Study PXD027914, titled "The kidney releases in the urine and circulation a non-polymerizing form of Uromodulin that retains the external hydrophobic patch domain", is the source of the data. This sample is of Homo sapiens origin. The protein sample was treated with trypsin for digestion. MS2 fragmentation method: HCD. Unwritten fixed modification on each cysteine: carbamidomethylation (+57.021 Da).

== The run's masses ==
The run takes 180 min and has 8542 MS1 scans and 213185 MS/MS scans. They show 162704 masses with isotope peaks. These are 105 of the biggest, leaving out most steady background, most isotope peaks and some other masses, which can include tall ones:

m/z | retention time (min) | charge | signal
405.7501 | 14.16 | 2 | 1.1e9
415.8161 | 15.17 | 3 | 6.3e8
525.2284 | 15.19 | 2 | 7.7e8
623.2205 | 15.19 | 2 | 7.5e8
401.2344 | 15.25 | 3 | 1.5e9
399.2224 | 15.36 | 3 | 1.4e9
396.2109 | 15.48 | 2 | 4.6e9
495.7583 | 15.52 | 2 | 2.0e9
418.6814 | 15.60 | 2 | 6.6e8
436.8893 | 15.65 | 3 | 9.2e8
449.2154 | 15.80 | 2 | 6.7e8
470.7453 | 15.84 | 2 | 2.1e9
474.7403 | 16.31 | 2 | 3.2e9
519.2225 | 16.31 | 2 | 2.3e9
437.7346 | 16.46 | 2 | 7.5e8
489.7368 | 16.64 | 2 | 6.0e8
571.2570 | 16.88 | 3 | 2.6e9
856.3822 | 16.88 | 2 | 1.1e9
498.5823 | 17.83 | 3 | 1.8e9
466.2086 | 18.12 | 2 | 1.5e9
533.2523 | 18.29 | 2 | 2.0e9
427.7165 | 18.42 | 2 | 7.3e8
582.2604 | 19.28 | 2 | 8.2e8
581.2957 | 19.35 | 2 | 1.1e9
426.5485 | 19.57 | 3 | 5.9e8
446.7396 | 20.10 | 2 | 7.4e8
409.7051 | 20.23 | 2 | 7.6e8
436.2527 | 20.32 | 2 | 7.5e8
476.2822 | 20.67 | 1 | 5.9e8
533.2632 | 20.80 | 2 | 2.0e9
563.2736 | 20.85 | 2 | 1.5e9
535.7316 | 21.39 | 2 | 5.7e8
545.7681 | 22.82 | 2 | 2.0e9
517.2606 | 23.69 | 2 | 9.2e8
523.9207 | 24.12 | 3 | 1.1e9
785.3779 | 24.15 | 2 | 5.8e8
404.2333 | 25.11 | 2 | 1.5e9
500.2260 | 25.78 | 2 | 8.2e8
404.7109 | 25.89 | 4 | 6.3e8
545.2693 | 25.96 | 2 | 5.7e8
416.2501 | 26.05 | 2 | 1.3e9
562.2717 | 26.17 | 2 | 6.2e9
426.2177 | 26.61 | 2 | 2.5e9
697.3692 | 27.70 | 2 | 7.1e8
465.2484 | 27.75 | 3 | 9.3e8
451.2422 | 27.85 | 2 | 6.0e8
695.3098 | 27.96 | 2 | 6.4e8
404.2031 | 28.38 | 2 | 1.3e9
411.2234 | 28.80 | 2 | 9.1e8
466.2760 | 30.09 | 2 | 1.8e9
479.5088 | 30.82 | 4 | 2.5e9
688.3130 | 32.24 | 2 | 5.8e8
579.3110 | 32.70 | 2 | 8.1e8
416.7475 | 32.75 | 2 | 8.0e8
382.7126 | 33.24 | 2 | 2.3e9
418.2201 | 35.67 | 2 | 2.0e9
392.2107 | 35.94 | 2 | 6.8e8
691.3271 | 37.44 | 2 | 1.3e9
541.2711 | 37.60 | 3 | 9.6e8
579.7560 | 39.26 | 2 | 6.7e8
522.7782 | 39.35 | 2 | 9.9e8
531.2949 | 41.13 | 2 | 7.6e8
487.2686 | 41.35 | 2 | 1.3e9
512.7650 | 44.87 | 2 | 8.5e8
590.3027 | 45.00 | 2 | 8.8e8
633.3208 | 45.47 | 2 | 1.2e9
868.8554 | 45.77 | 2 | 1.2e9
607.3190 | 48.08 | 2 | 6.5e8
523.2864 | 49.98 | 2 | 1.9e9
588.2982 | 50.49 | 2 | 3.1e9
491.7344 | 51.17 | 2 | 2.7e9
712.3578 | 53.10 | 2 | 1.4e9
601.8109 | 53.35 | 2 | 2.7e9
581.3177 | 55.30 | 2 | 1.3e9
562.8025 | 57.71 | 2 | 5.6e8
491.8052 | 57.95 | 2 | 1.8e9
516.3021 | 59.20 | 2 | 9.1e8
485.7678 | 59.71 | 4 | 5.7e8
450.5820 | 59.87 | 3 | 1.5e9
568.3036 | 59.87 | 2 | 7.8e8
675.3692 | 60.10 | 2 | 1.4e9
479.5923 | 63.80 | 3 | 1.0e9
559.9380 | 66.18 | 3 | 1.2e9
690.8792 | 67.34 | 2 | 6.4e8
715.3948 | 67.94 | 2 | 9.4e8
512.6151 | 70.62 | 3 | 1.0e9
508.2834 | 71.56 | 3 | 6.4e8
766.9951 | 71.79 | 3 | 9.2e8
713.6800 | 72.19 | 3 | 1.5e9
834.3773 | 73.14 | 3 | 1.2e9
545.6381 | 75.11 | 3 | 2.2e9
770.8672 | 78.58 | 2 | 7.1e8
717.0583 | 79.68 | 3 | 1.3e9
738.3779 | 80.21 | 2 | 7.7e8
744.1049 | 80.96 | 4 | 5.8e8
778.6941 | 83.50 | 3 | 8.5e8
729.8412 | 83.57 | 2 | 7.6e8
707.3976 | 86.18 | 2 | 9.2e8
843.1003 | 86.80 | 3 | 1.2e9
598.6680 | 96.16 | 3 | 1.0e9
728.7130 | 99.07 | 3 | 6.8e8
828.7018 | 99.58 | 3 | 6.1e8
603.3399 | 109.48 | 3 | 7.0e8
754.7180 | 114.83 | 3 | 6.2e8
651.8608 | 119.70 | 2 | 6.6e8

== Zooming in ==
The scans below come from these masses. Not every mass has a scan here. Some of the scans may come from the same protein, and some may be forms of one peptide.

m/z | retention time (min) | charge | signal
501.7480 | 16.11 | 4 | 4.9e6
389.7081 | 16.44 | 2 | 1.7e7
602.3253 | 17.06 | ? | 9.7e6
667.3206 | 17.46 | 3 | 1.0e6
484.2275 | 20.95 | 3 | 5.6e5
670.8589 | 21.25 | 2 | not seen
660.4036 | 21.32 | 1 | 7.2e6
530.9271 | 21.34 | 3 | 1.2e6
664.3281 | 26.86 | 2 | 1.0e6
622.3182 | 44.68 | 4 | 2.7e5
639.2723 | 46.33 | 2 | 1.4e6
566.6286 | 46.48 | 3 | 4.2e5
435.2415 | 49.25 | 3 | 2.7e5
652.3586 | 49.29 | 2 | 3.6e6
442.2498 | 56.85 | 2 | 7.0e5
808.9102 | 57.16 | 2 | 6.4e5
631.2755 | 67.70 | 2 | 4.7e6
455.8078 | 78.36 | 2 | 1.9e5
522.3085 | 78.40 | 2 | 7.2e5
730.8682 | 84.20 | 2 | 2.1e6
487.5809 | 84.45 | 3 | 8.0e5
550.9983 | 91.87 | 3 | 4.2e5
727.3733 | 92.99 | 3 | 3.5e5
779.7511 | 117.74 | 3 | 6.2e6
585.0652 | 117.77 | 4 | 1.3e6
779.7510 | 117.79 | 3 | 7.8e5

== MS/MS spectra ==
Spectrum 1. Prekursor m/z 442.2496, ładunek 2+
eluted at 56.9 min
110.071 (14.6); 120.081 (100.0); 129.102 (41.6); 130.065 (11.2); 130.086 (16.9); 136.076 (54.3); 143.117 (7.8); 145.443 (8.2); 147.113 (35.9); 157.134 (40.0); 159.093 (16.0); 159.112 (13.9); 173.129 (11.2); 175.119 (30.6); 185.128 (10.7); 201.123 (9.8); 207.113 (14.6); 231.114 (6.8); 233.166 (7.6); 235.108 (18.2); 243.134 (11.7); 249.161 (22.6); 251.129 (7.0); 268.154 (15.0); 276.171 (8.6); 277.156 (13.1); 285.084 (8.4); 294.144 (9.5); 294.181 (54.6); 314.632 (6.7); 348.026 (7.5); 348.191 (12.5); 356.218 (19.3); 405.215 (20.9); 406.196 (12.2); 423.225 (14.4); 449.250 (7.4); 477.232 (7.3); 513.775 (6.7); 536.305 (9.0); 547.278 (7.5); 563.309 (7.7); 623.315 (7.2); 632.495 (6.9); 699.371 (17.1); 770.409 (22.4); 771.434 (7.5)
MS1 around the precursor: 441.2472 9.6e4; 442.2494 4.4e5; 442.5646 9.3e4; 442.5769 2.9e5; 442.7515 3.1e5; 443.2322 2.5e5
Proposed peptides:
  IAYIEFK, confident
Ions assigned:
- 147.11: y1
- 294.18: y2
- 423.23: y3
- 536.31: y4
- 699.37: y5
- 770.41: y6
- 185.13: b2
- 348.19: b3
- 129.10: y1-18
- 130.09: y1-17
- 276.17: y2-18
- 277.16: y2-17
- 405.22: y3-18
- 406.20: y3-17
- 157.13: a2
- 207.11: AY-28 internal
- 235.11: AY internal
- 243.13: IE internal
- 477.23: AYIE internal
- 120.08: immonium F
- 136.08: immonium Y

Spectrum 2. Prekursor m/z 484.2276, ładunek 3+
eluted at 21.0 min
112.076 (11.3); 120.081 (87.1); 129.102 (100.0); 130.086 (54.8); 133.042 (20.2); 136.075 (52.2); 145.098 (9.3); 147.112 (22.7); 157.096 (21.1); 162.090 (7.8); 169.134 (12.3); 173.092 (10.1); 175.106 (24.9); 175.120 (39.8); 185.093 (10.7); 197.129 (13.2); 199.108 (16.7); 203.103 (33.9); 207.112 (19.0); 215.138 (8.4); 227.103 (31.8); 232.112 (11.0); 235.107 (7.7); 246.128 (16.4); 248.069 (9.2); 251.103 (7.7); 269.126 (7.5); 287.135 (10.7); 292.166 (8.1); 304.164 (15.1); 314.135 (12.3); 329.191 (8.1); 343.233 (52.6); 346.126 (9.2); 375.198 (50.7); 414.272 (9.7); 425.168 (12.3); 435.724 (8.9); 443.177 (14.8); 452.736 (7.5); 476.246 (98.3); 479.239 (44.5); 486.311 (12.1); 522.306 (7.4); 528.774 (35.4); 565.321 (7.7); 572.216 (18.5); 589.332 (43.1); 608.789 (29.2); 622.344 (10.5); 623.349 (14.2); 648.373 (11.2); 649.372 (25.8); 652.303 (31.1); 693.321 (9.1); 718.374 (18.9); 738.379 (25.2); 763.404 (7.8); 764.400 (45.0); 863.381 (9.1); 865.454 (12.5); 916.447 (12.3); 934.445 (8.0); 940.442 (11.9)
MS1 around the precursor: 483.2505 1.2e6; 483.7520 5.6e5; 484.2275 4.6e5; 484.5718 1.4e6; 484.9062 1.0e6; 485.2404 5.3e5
Proposed peptides:
  FSCVSACGPRPGR, confident
Ions assigned:
- 175.12: y1
- 329.19: y3
- 435.72: y8(2+)
- 479.24: y9(2+)
- 528.77: y10(2+)
- 608.79: y11(2+)
- 652.30: y12(2+)
- 235.11: b2
- 565.32: y5-17
- 622.34: y6-17
- 940.44: y9-17
- 207.11: a2
- 120.08: immonium F
- 133.04: immonium C(cam)

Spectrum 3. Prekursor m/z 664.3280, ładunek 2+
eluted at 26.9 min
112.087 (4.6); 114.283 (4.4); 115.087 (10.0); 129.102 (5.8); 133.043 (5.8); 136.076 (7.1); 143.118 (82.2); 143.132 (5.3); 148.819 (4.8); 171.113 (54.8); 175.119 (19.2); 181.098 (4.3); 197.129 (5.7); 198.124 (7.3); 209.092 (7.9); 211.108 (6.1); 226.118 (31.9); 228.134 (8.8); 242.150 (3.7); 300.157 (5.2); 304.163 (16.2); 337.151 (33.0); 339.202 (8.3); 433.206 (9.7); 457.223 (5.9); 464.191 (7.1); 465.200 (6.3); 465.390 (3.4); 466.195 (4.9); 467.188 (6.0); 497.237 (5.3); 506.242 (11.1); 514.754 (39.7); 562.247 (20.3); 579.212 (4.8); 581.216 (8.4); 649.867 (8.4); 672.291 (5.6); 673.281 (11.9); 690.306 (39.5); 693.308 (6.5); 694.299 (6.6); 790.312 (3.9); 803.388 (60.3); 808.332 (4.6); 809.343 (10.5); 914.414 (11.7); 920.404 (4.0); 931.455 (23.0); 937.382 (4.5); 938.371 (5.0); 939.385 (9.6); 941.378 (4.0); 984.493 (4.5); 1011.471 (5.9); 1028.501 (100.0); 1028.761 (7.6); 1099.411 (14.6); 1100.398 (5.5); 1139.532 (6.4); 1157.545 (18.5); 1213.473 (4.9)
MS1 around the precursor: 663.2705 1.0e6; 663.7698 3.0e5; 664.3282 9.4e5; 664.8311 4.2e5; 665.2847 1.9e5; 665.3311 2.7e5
Proposed peptides:
  AVEPQLQEEER, confident
Ions assigned:
- 175.12: y1
- 304.16: y2
- 433.21: y3
- 562.25: y4
- 690.31: y5
- 803.39: y6
- 931.46: y7
- 1028.50: y8
- 514.75: y8(2+)
- 1157.55: y9
- 171.11: b2
- 300.16: b3
- 672.29: y5-18
- 673.28: y5-17
- 914.41: y7-17
- 457.22: y7-18(2+)
- 1011.47: y8-17
- 506.24: y8-17(2+)
- 1139.53: y9-18
- 143.12: a2
- 198.12: PQ-28 internal
- 226.12: PQ internal
- 242.15: QL internal
- 339.20: PQL internal
- 112.09: immonium R-17

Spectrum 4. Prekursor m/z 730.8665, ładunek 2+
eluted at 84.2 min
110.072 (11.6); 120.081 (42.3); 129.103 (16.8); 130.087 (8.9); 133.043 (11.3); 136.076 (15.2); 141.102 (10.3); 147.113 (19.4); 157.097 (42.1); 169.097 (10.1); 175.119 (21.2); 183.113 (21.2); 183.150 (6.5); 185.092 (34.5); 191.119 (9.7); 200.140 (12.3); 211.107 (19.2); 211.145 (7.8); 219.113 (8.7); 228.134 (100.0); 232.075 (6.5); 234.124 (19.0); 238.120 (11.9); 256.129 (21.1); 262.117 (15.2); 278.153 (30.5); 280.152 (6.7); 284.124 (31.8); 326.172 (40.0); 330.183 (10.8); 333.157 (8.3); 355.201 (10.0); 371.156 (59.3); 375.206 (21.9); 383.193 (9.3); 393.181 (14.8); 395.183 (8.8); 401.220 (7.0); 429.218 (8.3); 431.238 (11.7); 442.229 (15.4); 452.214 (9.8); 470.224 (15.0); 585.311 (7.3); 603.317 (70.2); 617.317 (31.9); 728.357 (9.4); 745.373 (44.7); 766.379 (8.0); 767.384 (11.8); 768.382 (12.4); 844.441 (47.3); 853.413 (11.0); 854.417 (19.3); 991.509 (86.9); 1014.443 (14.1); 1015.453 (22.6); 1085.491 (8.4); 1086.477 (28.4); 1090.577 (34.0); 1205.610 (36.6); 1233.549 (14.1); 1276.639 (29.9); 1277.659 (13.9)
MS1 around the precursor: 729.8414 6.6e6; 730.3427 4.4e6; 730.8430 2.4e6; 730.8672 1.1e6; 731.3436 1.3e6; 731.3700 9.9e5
Proposed peptides:
  SPADVFVQWQQR, confident
Ions assigned:
- 175.12: y1
- 431.24: y3
- 617.32: y4
- 745.37: y5
- 844.44: y6
- 991.51: y7
- 1090.58: y8
- 1205.61: y9
- 1276.64: y10
- 185.09: b2
- 256.13: b3
- 371.16: b4
- 470.22: b5
- 238.12: b3-18
- 452.21: b5-18
- 157.10: a2
- 228.13: a3
- 442.23: a5
- 141.10: PA-28 internal
- 169.10: PA internal
- 284.12: PAD internal
- 375.21: FVQ internal
- 383.19: PADV internal
- 120.08: immonium F

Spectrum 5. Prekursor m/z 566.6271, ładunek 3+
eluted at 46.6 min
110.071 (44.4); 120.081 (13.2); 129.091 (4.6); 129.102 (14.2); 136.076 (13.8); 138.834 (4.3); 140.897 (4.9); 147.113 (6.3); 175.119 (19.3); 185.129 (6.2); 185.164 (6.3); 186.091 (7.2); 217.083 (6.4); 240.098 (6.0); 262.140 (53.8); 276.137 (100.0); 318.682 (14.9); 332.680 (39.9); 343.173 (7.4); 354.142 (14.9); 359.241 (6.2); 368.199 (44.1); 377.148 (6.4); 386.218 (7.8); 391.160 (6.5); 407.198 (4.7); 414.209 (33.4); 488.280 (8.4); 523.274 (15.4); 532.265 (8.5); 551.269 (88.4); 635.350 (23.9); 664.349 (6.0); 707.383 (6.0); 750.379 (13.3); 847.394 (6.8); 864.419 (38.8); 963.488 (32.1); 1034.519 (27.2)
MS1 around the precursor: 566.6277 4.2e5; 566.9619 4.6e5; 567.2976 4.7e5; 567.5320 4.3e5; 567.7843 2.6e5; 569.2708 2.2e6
Proposed peptides:
  RGEAHLAVNDFELAR, confident
Ions assigned:
- 175.12: y1
- 359.24: y3
- 488.28: y4
- 635.35: y5
- 750.38: y6
- 864.42: y7
- 963.49: y8
- 1034.52: y9
- 343.17: b3
- 414.21: b4
- 551.27: b5
- 276.14: b5(2+)
- 664.35: b6
- 332.68: b6(2+)
- 368.20: b7(2+)
- 532.27: b10(2+)
- 847.39: y7-17
- 523.27: a5
- 185.13: LA internal
- 377.15: NDF internal
- 110.07: immonium H
- 120.08: immonium F

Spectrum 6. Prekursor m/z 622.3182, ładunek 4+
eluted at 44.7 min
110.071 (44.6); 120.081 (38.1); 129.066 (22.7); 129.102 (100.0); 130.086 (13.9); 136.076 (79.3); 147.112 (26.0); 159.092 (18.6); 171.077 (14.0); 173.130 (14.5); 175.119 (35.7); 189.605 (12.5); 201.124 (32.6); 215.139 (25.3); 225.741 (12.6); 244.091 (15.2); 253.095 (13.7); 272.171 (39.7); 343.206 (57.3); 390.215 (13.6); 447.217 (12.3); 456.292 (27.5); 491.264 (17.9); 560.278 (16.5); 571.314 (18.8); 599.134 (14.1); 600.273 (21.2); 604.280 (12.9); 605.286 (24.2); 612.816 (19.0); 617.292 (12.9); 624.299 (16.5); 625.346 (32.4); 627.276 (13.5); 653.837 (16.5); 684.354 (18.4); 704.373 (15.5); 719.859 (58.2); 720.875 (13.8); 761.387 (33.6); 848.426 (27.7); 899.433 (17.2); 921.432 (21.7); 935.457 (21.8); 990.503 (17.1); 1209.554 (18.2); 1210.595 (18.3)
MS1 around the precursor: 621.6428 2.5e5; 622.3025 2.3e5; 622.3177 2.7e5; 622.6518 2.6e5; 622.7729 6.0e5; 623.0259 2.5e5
Proposed peptides:
  KTPVKEPNSENVDISSGGGVTGWK, probable
Ions assigned:
- 147.11: y1
- 390.22: y3
- 491.26: y4
- 704.37: y7
- 761.39: y8
- 848.43: y9
- 935.46: y10
- 612.82: b11(2+)
- 719.86: b13(2+)
- 129.10: y1-18
- 130.09: y1-17
- 653.84: b12-17(2+)
- 159.09: immonium W

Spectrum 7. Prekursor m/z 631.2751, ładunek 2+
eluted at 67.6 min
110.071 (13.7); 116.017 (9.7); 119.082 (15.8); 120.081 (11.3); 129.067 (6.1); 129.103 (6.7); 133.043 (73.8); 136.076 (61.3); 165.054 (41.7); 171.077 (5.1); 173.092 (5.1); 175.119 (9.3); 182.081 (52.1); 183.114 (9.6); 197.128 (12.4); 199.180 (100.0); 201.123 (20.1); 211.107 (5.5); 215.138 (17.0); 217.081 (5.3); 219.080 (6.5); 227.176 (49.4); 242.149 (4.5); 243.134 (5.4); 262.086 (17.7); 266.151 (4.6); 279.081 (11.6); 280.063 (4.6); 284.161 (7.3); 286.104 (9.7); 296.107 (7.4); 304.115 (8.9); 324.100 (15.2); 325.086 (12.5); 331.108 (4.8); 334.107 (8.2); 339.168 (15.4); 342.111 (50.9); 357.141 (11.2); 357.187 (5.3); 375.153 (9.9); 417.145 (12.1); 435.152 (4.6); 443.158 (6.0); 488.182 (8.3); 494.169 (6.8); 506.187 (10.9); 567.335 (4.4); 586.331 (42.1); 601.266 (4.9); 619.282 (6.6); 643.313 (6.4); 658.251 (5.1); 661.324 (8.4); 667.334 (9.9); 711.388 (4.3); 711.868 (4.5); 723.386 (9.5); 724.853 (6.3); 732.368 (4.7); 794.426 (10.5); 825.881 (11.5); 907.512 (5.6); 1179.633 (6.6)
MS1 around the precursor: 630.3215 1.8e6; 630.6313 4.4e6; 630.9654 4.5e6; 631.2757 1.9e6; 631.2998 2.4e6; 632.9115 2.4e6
Proposed peptides:
  LIMSDTASTCY, confident
Ions assigned:
- 182.08: y1
- 342.11: y2
- 443.16: y3
- 227.18: b2
- 661.32: b6
- 732.37: b7
- 324.10: y2-18
- 643.31: b6-18
- 199.18: a2
- 286.10: SDT-18 internal
- 304.12: SDT internal
- 334.11: MSD internal
- 375.15: SDTA internal
- 435.15: MSDT internal
- 133.04: immonium C(cam)
- 136.08: immonium Y

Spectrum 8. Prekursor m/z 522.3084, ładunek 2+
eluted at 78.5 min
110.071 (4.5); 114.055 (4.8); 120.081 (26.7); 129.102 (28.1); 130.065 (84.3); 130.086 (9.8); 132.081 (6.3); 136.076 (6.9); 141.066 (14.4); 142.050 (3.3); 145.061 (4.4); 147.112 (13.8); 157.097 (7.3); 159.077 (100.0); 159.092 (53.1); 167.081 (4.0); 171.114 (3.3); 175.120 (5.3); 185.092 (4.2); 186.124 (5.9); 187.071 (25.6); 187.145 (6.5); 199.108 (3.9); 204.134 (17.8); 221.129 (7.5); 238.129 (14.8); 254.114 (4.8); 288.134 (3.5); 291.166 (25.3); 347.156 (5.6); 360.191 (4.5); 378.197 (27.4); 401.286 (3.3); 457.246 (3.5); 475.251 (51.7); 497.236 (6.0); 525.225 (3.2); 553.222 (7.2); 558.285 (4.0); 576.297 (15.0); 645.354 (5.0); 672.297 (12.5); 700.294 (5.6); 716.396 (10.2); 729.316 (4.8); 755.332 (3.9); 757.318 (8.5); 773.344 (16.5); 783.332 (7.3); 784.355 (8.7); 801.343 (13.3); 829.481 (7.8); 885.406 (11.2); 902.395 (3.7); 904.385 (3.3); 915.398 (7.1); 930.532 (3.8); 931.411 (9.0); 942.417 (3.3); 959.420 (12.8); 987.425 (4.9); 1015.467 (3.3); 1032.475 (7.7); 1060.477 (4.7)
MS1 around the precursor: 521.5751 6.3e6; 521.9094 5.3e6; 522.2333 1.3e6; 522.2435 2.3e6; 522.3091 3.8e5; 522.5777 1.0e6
Proposed peptides:
  LTLAEDILR, probable
Ions assigned:
- 175.12: y1
- 401.29: y3
- 645.35: y5
- 716.40: y6
- 829.48: y7
- 930.53: y8
- 457.25: y8-17(2+)
- 187.15: a2

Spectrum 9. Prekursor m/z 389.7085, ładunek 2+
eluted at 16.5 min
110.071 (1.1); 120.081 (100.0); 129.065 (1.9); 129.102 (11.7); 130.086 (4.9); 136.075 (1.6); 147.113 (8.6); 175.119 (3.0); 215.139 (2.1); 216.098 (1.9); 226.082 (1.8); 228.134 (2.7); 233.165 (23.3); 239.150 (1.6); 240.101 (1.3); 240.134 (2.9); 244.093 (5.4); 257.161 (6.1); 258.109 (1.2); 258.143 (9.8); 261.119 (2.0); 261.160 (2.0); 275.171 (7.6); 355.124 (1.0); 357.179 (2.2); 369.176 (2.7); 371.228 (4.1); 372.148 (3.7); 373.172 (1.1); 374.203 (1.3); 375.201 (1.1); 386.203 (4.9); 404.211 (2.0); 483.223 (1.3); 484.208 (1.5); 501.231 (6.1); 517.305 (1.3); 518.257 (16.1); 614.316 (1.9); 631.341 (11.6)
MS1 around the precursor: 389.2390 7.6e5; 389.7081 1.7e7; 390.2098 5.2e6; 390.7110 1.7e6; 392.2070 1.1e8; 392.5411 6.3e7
Proposed peptides:
  FIAANDK, possible
  FIAADNK, unlikely
Different peptides fit this precursor.
Ions assigned for the leading candidate:
- 147.11: y1
- 518.26: y5
- 631.34: y6
- 261.16: b2
- 129.10: y1-18
- 130.09: y1-17
- 501.23: y5-17
- 614.32: y6-17
- 233.17: a2
- 120.08: immonium F

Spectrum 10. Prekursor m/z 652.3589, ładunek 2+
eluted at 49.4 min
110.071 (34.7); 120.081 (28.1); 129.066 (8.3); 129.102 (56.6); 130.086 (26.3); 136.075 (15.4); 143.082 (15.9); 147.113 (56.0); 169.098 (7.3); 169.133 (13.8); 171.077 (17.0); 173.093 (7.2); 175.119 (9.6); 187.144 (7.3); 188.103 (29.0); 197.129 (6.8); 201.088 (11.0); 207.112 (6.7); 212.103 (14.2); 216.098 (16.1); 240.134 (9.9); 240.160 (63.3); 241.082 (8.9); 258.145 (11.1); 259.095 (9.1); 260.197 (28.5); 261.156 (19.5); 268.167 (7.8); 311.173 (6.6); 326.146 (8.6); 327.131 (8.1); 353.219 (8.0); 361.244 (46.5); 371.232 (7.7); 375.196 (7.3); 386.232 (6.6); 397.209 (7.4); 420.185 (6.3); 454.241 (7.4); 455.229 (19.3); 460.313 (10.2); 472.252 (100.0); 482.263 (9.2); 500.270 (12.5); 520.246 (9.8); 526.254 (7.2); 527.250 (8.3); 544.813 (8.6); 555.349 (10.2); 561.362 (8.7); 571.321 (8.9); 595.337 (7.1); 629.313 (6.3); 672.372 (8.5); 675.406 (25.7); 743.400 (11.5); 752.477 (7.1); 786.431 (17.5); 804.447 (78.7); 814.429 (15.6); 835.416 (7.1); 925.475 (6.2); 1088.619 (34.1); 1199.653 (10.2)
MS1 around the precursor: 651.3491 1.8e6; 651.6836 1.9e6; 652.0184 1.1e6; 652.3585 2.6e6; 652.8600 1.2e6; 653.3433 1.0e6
Proposed peptides:
  EEKLEQSTIVK, confident
Ions assigned:
- 147.11: y1
- 460.31: y4
- 675.41: y6
- 804.45: y7
- 259.10: b2
- 500.27: b4
- 629.31: b5
- 129.10: y1-18
- 130.09: y1-17
- 786.43: y7-18
- 241.08: b2-18
- 482.26: b4-18
- 353.22: EKL-18 internal
- 371.23: EKL internal

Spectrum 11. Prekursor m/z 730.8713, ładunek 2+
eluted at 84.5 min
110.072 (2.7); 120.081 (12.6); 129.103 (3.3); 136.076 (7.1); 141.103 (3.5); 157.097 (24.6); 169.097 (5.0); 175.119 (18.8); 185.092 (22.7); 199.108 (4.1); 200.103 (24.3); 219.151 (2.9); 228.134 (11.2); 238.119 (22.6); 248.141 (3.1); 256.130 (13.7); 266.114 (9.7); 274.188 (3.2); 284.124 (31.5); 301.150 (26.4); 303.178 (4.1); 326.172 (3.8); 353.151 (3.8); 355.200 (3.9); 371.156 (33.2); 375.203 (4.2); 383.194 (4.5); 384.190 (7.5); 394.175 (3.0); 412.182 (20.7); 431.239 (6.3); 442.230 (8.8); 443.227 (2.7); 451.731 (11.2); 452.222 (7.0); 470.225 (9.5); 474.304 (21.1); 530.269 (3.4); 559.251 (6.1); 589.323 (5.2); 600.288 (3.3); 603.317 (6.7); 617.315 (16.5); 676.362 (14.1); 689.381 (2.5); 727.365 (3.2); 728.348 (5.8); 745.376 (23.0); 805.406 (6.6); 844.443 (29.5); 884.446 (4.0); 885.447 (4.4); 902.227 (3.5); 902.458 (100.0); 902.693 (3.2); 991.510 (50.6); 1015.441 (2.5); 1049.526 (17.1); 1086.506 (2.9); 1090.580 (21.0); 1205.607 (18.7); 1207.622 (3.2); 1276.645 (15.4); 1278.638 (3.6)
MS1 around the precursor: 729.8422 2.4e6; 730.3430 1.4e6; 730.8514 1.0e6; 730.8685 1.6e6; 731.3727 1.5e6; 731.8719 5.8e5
The same precursor as scan 4 and at about the same time. Shared peaks include scan 4's y3, y4, y5, y6, y7, y8, y9 and y10.
Proposed peptides:
  SPADVFVQWQQR, probable
Ions assigned:
- 175.12: y1
- 303.18: y2
- 431.24: y3
- 617.32: y4
- 745.38: y5
- 844.44: y6
- 991.51: y7
- 1090.58: y8
- 1205.61: y9
- 1276.65: y10
- 185.09: b2
- 256.13: b3
- 371.16: b4
- 470.23: b5
- 600.29: y4-17
- 728.35: y5-17
- 238.12: b3-18
- 157.10: a2
- 228.13: a3
- 442.23: a5
- 141.10: PA-28 internal
- 169.10: PA internal
- 284.12: PAD internal
- 375.20: FVQ internal
- 383.19: PADV internal
- 120.08: immonium F

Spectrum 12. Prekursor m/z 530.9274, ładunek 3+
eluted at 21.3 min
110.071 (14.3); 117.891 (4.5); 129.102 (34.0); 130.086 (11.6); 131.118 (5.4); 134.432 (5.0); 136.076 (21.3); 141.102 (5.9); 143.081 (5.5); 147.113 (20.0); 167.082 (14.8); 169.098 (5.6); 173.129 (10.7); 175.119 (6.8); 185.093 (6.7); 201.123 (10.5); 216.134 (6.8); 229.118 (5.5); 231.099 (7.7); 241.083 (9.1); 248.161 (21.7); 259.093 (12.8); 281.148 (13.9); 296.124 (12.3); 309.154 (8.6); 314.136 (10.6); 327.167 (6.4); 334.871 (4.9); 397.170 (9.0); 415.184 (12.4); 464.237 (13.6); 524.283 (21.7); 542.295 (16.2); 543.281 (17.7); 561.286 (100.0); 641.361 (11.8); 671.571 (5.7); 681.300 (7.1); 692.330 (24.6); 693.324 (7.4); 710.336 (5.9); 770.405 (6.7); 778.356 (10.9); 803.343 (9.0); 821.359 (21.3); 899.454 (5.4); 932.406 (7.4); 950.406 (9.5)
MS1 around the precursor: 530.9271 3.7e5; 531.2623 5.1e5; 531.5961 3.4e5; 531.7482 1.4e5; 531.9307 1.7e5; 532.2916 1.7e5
Proposed peptides:
  SKGPATVEEMPSETK, confident
Ions assigned:
- 147.11: y1
- 248.16: y2
- 464.24: y4
- 561.29: y5
- 281.15: y5(2+)
- 692.33: y6
- 950.41: y8
- 216.13: b2
- 542.30: b6
- 641.36: b7
- 770.41: b8
- 899.45: b9
- 129.10: y1-18
- 130.09: y1-17
- 543.28: y5-18
- 932.41: y8-18
- 524.28: b6-18
- 141.10: PA-28 internal
- 167.08: PS-18 internal
- 169.10: PA internal
- 173.13: TV-28 internal
- 185.09: PS internal
- 201.12: TV internal
- 229.12: VE internal
- 231.10: ET internal
- 241.08: EE-18 internal
- 259.09: EE internal
- 296.12: PSE-18 internal
- 314.14: PSE internal
- 327.17: GPAT internal
- 415.18: PSET internal

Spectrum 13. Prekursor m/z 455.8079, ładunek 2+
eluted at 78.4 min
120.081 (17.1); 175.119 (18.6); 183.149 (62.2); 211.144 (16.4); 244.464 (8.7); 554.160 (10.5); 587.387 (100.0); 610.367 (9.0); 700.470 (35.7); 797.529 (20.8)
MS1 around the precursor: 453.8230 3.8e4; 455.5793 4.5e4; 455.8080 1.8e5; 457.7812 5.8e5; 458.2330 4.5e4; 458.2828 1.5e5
Proposed peptides:
  IPISLVLR, probable
Ions assigned:
- 175.12: y1
- 587.39: y5
- 700.47: y6
- 797.53: y7
- 211.14: b2
- 183.15: a2

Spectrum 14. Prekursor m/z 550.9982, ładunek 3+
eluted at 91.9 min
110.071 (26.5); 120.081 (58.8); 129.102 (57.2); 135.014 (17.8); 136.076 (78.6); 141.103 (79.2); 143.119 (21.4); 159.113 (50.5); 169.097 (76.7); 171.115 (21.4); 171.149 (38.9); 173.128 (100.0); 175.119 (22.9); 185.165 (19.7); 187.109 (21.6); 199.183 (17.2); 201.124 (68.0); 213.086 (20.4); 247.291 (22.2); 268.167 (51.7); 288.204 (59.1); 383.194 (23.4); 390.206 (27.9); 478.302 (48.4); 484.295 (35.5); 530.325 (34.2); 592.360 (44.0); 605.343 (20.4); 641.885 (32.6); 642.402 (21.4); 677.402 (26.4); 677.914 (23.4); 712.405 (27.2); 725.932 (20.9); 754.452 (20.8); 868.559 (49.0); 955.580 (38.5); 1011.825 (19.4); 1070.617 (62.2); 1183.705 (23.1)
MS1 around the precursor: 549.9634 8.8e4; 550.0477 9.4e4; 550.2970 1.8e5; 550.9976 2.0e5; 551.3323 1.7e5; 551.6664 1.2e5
Proposed peptides:
  LSPAVIDSPLKLELR, confident
Ions assigned:
- 175.12: y1
- 288.20: y2
- 530.33: y4
- 868.56: y7
- 955.58: y8
- 478.30: y8(2+)
- 1070.62: y9
- 1183.71: y10
- 592.36: y10(2+)
- 641.89: y11(2+)
- 677.40: y12(2+)
- 725.93: y13(2+)
- 201.12: b2
- 173.13: a2
- 141.10: PA-28 internal
- 169.10: PA internal
- 268.17: PAV internal

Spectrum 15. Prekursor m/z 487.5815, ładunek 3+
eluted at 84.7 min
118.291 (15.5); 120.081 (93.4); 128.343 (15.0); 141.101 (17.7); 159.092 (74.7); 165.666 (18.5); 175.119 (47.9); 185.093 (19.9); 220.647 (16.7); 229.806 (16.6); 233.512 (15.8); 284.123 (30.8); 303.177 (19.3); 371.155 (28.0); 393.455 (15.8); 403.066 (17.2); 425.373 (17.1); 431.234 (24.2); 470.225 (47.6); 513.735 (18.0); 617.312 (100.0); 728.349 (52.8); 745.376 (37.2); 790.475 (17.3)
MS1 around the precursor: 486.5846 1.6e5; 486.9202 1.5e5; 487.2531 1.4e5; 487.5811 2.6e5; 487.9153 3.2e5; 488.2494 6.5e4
The same neutral mass as scan 4, at another charge. Recurring here: scan 4's b2, b4, b5, y1, y3, y4 and y5.
Proposed peptides:
  SPADVFVQWQQR, confident
Ions assigned:
- 175.12: y1
- 303.18: y2
- 431.23: y3
- 617.31: y4
- 745.38: y5
- 185.09: b2
- 371.16: b4
- 470.23: b5
- 728.35: y5-17
- 284.12: PAD internal
- 120.08: immonium F
- 159.09: immonium W

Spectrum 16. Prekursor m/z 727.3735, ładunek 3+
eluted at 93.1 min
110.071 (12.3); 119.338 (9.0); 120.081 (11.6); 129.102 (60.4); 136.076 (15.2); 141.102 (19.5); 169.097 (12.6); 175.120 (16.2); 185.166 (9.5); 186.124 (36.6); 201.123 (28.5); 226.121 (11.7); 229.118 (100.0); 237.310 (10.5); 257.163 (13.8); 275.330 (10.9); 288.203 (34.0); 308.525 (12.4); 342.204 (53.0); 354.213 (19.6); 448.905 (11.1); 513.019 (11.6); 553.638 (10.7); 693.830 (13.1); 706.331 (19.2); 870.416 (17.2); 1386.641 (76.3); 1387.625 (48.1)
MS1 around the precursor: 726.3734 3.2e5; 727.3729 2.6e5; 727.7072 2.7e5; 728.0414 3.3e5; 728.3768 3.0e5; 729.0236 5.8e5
Proposed peptides:
  VELVPAGKPFYCLSSEDLR, probable
Ions assigned:
- 175.12: y1
- 288.20: y2
- 706.33: y6
- 1386.64: y11
- 693.83: y11(2+)
- 870.42: y15(2+)
- 229.12: b2
- 342.20: b3
- 201.12: a2
- 141.10: PA-28 internal
- 169.10: PA internal
- 186.12: GK internal
- 226.12: PAG internal
- 257.16: AGK internal
- 354.21: PAGK internal
- 120.08: immonium F
- 136.08: immonium Y

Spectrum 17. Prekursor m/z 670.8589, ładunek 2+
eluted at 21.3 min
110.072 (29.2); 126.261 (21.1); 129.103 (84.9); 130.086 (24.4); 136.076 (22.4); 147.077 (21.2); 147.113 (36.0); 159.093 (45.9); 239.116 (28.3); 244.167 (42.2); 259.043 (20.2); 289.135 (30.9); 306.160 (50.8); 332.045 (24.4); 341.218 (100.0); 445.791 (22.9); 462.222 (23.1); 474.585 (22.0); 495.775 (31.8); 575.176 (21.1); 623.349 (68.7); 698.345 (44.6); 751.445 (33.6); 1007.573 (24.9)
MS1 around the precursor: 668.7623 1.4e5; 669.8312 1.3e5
Proposed peptides:
  WFQQKPGQPPK, confident
Ions assigned:
- 147.11: y1
- 244.17: y2
- 341.22: y3
- 623.35: y6
- 751.45: y7
- 1007.57: y9
- 129.10: y1-18
- 130.09: y1-17
- 495.78: y9-17(2+)
- 306.16: a2
- 159.09: immonium W

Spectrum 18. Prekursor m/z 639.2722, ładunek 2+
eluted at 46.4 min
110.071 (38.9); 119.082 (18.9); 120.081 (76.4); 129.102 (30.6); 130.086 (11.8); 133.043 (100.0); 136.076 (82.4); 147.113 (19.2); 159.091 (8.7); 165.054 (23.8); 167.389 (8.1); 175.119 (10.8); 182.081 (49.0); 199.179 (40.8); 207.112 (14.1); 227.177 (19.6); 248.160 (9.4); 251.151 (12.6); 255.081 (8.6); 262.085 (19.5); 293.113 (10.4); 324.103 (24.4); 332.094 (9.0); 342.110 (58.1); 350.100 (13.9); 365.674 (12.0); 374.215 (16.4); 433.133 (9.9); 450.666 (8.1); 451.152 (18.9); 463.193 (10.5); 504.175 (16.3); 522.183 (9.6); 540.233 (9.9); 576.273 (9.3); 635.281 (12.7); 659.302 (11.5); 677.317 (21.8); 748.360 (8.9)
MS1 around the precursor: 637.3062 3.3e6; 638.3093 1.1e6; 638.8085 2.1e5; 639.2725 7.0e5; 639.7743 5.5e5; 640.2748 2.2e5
Compared with scan 7, this peptide measures about 15.99 Da heavier. Recurring here: scan 7's b2, y1 and y2. Shifted by that mass: that scan's b6 to 677.32, b7 to 748.36.
Proposed peptides:
  LIM[Oxidation]SDTASTCY, confident
Ions assigned:
- 182.08: y1
- 342.11: y2
- 227.18: b2
- 374.22: b3
- 576.27: b5
- 677.32: b6
- 748.36: b7
- 324.10: y2-18
- 659.30: b6-18
- 199.18: a2
- 332.09: M[Oxidation]SD-18 internal
- 350.10: M[Oxidation]SD internal
- 451.15: M[Oxidation]SDT internal
- 133.04: immonium C(cam)
- 136.08: immonium Y

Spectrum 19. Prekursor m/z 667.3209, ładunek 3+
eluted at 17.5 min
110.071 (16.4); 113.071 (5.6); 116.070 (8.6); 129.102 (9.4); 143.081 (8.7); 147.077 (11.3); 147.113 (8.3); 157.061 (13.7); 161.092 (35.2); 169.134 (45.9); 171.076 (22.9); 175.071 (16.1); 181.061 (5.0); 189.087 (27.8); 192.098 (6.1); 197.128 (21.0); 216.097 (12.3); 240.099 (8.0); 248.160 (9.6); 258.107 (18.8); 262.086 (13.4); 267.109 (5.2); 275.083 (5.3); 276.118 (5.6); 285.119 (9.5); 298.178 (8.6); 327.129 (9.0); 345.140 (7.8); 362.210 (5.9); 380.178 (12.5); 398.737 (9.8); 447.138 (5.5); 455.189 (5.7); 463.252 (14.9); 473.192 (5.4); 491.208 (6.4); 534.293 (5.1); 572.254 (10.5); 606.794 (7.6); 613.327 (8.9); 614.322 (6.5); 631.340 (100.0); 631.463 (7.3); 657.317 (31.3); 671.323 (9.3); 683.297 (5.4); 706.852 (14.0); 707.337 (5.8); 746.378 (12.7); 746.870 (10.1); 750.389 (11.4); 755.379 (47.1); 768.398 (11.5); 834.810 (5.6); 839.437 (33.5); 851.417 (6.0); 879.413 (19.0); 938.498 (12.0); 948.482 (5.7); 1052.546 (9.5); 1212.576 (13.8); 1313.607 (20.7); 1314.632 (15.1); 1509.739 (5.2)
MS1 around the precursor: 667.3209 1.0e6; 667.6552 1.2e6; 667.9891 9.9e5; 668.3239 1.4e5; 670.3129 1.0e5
Proposed peptides:
  TSSSQPVTCNVAHPATNTK, confident
Ions assigned:
- 147.11: y1
- 248.16: y2
- 463.25: y4
- 534.29: y5
- 631.34: y6
- 768.40: y7
- 839.44: y8
- 938.50: y9
- 1052.55: y10
- 1212.58: y11
- 606.79: y11(2+)
- 1313.61: y12
- 657.32: y12(2+)
- 706.85: y13(2+)
- 1509.74: y14
- 755.38: y14(2+)
- 189.09: b2
- 276.12: b3
- 491.21: b5
- 129.10: y1-18
- 116.07: y2-17(2+)
- 613.33: y6-18
- 614.32: y6-17
- 750.39: y7-18
- 746.38: y14-18(2+)
- 746.87: y14-17(2+)
- 171.08: b2-18
- 258.11: b3-18
- 345.14: b4-18
- 473.19: b5-18
- 161.09: a2
- 147.08: SS-28 internal
- 157.06: SS-18 internal
- 169.13: PV-28 internal
- 175.07: SS internal
- 197.13: PV internal
- 216.10: SQ internal
- 262.09: TC internal
- 275.08: CN internal
- 298.18: PVT internal
- 110.07: immonium H

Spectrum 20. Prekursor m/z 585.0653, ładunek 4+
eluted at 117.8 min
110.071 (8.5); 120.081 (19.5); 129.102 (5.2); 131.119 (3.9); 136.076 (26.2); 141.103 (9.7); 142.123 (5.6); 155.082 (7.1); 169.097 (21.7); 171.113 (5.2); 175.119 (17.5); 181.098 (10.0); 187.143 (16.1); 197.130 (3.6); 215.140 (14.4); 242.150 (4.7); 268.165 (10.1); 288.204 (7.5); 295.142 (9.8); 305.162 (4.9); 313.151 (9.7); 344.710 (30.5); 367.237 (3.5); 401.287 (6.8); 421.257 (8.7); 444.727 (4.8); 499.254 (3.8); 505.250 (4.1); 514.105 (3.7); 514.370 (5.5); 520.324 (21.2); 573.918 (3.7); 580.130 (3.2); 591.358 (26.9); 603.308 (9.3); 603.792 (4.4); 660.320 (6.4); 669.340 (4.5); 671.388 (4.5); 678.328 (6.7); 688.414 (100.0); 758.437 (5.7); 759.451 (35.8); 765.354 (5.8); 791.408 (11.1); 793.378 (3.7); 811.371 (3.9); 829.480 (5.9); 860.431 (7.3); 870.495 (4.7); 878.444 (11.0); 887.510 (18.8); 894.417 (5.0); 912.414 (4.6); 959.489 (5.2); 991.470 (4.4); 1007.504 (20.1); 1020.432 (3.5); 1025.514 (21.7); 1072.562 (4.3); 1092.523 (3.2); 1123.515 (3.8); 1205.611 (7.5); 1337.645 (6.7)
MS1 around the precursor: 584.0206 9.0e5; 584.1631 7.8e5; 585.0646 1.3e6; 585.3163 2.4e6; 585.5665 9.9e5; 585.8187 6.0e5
Proposed peptides:
  ITYYHLSFPTNIQAPAVVFR, confident
Ions assigned:
- 175.12: y1
- 421.26: y3
- 520.32: y4
- 591.36: y5
- 688.41: y6
- 344.71: y6(2+)
- 759.45: y7
- 887.51: y8
- 215.14: b2
- 678.33: b5
- 791.41: b6
- 878.44: b7
- 1025.51: b8
- 1337.65: b11
- 669.34: b11(2+)
- 305.16: y2-17
- 671.39: y6-17
- 870.50: y8-17
- 197.13: b2-18
- 660.32: b5-18
- 860.43: b7-18
- 1007.50: b8-18
- 1205.61: b10-18
- 603.31: b10-18(2+)
- 187.14: a2
- 141.10: AP-28 internal
- 169.10: AP internal
- 171.11: AV internal
- 242.15: IQ internal
- 268.17: PAV internal
- 295.14: PTN-18 internal
- 313.15: PTN internal
- 367.24: PAVV internal
- 110.07: immonium H
- 120.08: immonium F
- 136.08: immonium Y

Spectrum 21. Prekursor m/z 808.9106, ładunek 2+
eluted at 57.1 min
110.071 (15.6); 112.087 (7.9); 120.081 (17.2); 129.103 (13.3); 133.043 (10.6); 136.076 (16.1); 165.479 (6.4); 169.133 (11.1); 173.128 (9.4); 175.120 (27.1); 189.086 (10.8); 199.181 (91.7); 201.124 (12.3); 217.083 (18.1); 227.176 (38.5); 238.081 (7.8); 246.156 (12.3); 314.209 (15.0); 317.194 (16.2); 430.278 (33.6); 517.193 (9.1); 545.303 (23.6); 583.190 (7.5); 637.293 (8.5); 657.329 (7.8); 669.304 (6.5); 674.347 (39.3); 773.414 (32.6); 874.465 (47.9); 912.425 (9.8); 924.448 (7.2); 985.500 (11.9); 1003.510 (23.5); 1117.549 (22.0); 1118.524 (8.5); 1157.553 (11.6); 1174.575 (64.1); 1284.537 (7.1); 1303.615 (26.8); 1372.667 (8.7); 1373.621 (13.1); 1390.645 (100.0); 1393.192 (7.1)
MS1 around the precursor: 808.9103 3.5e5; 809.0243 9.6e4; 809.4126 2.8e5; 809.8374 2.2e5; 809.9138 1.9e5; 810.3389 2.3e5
Proposed peptides:
  IISEGNETVEDIAAR, confident
Ions assigned:
- 175.12: y1
- 246.16: y2
- 317.19: y3
- 430.28: y4
- 545.30: y5
- 674.35: y6
- 773.41: y7
- 874.47: y8
- 1003.51: y9
- 1117.55: y10
- 1174.58: y11
- 1303.62: y12
- 1390.65: y13
- 227.18: b2
- 314.21: b3
- 657.33: y6-17
- 985.50: y9-18
- 1157.55: y11-17
- 1373.62: y13-17
- 199.18: a2
- 173.13: IS-28 internal
- 189.09: SE-28 internal
- 201.12: IS internal
- 217.08: SE internal
- 112.09: immonium R-17

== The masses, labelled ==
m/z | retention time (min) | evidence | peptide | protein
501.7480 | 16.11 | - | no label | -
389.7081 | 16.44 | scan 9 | FIAANDK (uncertain) | -
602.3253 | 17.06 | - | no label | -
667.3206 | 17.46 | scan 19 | TSSSQPVTCNVAHPATNTK | -
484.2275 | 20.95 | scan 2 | FSCVSACGPRPGR | -
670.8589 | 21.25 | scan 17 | WFQQKPGQPPK | -
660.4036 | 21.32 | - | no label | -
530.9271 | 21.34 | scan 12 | SKGPATVEEMPSETK | GIPC2
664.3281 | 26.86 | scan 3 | AVEPQLQEEER | PLTP
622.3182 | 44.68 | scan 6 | KTPVKEPNSENVDISSGGGVTGWK | RAB10
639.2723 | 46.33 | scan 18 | LIM[Oxidation]SDTASTCY | -
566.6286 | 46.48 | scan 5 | RGEAHLAVNDFELAR | FKBP4
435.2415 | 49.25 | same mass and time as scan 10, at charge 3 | EEKLEQSTIVK | FKBP4
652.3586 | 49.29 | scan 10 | EEKLEQSTIVK | FKBP4
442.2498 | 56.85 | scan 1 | IAYIEFK | NCL
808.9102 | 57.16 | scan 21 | IISEGNETVEDIAAR | ATP1A1 (or a close relative)
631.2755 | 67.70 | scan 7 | LIMSDTASTCY | -
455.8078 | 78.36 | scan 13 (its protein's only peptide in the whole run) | IPISLVLR | OXSR1 (rests on one peptide)
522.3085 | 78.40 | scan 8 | LTLAEDILR | RAB10
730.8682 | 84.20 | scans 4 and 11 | SPADVFVQWQQR | -
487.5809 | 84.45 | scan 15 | SPADVFVQWQQR | -
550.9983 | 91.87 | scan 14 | LSPAVIDSPLKLELR | PLTP
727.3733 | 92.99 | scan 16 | VELVPAGKPFYCLSSEDLR | ACVR1B
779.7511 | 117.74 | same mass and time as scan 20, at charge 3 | ITYYHLSFPTNIQAPAVVFR | FBLN1
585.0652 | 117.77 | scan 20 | ITYYHLSFPTNIQAPAVVFR | FBLN1
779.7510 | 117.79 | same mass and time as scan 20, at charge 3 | ITYYHLSFPTNIQAPAVVFR | FBLN1

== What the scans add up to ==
- Scans 3 and 14: 2 peptides of Phospholipid transfer protein (PLTP, P55058). These scans cover residues 252-262 and 314-328 of its 493 residues.
- Scans 5 and 10: 2 peptides of Peptidyl-prolyl cis-trans isomerase FKBP4 (FKBP4, Q02790). These scans cover residues 264-274 and 359-373 of its 459 residues.
- Scans 6 and 8: 2 peptides of Ras-related protein Rab-10 (RAB10, P61026). These scans cover residues 164-196 of its 200 residues.